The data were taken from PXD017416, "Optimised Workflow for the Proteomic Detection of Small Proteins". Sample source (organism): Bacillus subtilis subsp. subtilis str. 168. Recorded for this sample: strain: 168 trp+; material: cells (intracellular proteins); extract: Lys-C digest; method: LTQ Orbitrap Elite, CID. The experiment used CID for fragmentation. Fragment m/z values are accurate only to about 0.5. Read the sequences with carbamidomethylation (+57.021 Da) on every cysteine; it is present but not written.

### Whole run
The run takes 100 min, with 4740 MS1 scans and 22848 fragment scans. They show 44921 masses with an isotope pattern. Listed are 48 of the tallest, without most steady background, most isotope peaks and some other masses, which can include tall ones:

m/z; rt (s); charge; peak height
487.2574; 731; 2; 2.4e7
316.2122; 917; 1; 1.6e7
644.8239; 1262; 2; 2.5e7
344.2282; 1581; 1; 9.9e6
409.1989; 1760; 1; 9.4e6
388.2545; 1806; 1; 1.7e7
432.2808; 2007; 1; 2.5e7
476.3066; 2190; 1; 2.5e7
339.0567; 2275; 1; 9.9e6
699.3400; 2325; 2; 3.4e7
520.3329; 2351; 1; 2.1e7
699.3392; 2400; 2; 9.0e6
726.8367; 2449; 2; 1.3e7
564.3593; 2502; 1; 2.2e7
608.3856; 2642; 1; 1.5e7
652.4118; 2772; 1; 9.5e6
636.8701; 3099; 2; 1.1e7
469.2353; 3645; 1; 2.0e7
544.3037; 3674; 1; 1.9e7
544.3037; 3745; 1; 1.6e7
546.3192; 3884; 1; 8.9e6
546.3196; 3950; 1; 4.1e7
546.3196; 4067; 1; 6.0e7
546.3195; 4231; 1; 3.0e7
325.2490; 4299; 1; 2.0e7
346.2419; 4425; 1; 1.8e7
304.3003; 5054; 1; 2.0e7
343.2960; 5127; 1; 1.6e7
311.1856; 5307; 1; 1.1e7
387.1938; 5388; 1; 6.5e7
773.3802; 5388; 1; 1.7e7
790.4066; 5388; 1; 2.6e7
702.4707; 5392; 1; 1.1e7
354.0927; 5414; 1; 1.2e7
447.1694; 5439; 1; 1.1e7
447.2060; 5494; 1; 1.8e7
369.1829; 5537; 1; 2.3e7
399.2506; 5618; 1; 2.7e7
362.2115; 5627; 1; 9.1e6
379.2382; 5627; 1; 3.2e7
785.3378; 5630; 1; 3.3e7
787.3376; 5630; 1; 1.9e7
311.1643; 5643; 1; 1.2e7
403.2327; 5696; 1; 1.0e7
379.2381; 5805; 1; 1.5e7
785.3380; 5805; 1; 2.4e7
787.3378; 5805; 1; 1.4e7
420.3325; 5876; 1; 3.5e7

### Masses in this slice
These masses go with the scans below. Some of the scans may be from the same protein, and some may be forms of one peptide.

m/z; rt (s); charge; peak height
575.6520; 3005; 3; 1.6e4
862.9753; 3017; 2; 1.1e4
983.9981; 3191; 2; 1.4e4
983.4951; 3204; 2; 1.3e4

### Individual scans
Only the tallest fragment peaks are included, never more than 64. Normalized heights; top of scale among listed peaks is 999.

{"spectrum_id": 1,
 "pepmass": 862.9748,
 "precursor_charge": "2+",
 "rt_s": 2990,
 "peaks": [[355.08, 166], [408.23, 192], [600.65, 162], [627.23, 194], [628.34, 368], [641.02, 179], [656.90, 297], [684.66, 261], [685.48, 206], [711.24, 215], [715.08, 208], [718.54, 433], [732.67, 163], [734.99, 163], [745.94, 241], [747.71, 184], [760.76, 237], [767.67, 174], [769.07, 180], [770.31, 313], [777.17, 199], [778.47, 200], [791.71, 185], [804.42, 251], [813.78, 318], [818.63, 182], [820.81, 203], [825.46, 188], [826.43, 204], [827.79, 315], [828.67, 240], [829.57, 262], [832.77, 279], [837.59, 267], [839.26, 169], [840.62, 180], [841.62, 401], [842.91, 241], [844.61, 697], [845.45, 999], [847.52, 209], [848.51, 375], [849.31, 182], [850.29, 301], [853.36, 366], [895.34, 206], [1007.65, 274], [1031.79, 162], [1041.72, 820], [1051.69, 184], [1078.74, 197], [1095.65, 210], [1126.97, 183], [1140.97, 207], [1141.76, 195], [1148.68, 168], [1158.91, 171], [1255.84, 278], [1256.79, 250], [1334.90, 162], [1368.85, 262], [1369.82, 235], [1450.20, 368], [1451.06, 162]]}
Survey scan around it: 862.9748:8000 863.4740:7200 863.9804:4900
Marked peaks: {"718.54": "y6", "1041.72": "y9", "1255.84": "y11", "628.34": "y11 2+", "1368.85": "y12", "770.31": "y14 2+", "813.78": "y15 2+", "684.66": "b7", "1007.65": "b10", "1334.90": "b13", "837.59": "y7-H2O", "1256.79": "y11 13C", "1369.82": "y12 13C"}
Rank 1: VSAVLDVSVHTLLDEK (prob. 98%)

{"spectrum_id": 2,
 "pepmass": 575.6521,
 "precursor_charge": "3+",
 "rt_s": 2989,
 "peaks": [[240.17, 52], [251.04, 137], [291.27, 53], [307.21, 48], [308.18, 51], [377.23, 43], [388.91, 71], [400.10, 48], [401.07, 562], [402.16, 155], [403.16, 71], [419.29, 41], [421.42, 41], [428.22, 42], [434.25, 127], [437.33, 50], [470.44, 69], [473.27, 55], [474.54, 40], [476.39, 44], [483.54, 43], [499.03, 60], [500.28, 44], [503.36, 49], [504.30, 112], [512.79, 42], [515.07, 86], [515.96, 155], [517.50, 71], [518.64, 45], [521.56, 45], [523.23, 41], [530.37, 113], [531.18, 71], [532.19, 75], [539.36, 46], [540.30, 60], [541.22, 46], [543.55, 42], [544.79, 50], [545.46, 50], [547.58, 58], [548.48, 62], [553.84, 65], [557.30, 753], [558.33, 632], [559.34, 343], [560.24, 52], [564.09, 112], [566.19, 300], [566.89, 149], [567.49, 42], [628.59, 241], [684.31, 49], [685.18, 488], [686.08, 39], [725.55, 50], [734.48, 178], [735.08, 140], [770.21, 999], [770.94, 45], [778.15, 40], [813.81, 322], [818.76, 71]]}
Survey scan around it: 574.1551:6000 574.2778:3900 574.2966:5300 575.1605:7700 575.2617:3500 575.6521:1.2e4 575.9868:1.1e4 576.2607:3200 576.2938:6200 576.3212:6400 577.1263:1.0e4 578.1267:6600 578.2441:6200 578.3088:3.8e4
Same neutral mass as scan 1, at another charge and at about the same time. Recurring here: that scan's b7, y11 2+, y14 2+ and y15 2+.
Marked peaks: {"504.30": "y4", "628.59": "y11 2+", "685.18": "y12 2+", "734.48": "y13 2+", "770.21": "y14 2+", "813.81": "y15 2+", "470.44": "b5", "684.31": "b7"}
Rank 1: VSAVLDVSVHTLLDEK (prob. 99%)

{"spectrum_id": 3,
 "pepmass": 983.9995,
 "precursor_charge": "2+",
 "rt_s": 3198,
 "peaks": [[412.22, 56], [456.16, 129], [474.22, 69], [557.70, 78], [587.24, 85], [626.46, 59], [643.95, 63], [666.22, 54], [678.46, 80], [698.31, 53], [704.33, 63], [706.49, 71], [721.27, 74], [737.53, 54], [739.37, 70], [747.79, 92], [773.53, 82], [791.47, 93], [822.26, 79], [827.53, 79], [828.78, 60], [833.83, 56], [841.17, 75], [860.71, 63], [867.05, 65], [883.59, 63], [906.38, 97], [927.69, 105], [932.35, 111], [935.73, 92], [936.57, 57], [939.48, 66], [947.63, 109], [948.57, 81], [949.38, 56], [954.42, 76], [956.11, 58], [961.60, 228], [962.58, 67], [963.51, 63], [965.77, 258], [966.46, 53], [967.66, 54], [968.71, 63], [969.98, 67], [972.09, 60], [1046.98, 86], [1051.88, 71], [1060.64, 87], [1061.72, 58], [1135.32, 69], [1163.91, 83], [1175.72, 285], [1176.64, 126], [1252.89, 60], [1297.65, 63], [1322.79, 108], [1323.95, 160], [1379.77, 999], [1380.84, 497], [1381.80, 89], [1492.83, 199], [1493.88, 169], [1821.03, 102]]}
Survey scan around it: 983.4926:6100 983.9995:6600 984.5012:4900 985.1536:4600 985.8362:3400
Marked peaks: {"704.33": "y6", "961.60": "y8", "1060.64": "y9", "1175.72": "y10", "1322.79": "y11", "1379.77": "y12", "1492.83": "y13", "883.59": "y15 2+", "474.22": "b4", "587.24": "b5", "791.47": "b7", "906.38": "b8", "456.16": "b4-H2O", "626.46": "b6-H2O", "773.53": "b7-H2O", "962.58": "y8 13C", "1061.72": "y9 13C", "1176.64": "y10 13C", "1380.84": "y12 13C", "1493.88": "y13 13C"}
Rank 1: EACLIGFDVQETETIIK selected as M+1 (prob. 99%)

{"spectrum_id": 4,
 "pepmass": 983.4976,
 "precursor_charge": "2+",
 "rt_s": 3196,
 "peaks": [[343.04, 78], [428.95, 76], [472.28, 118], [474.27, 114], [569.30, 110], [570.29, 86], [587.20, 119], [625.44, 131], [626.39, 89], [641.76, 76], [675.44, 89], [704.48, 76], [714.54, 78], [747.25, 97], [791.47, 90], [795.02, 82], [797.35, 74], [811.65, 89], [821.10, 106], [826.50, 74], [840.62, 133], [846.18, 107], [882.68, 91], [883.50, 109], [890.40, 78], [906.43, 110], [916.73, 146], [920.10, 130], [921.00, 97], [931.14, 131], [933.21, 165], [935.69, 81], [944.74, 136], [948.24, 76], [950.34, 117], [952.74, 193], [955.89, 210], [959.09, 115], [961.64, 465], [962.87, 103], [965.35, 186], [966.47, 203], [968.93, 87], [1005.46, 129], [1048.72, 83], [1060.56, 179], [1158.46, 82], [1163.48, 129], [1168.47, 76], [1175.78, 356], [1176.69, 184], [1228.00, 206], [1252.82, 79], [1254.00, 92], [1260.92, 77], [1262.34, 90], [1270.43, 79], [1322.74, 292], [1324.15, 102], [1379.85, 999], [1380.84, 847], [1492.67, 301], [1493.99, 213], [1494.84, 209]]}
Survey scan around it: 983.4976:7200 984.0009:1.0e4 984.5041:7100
Marked peaks: {"704.48": "y6", "961.64": "y8", "1060.56": "y9", "1175.78": "y10", "1322.74": "y11", "1379.85": "y12", "747.25": "y13 2+", "883.50": "y15 2+", "587.20": "b5", "791.47": "b7", "906.43": "b8", "1005.46": "b9", "343.04": "b3-H2O", "569.30": "b5-H2O", "474.27": "y4 or b4", "1492.67": "y13 or b13", "1176.69": "y10 13C", "1380.84": "y12 13C"}
Rank 1: EACLIGFDVQETETIIK (prob. 99%)

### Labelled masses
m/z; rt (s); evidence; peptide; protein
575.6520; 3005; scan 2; VSAVLDVSVHTLLDEK; sinR
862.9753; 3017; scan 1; VSAVLDVSVHTLLDEK; sinR
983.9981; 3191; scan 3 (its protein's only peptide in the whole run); EACLIGFDVQETETIIK selected as M+1; comX (rests on one peptide)
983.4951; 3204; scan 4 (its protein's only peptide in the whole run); EACLIGFDVQETETIIK; comX (rests on one peptide)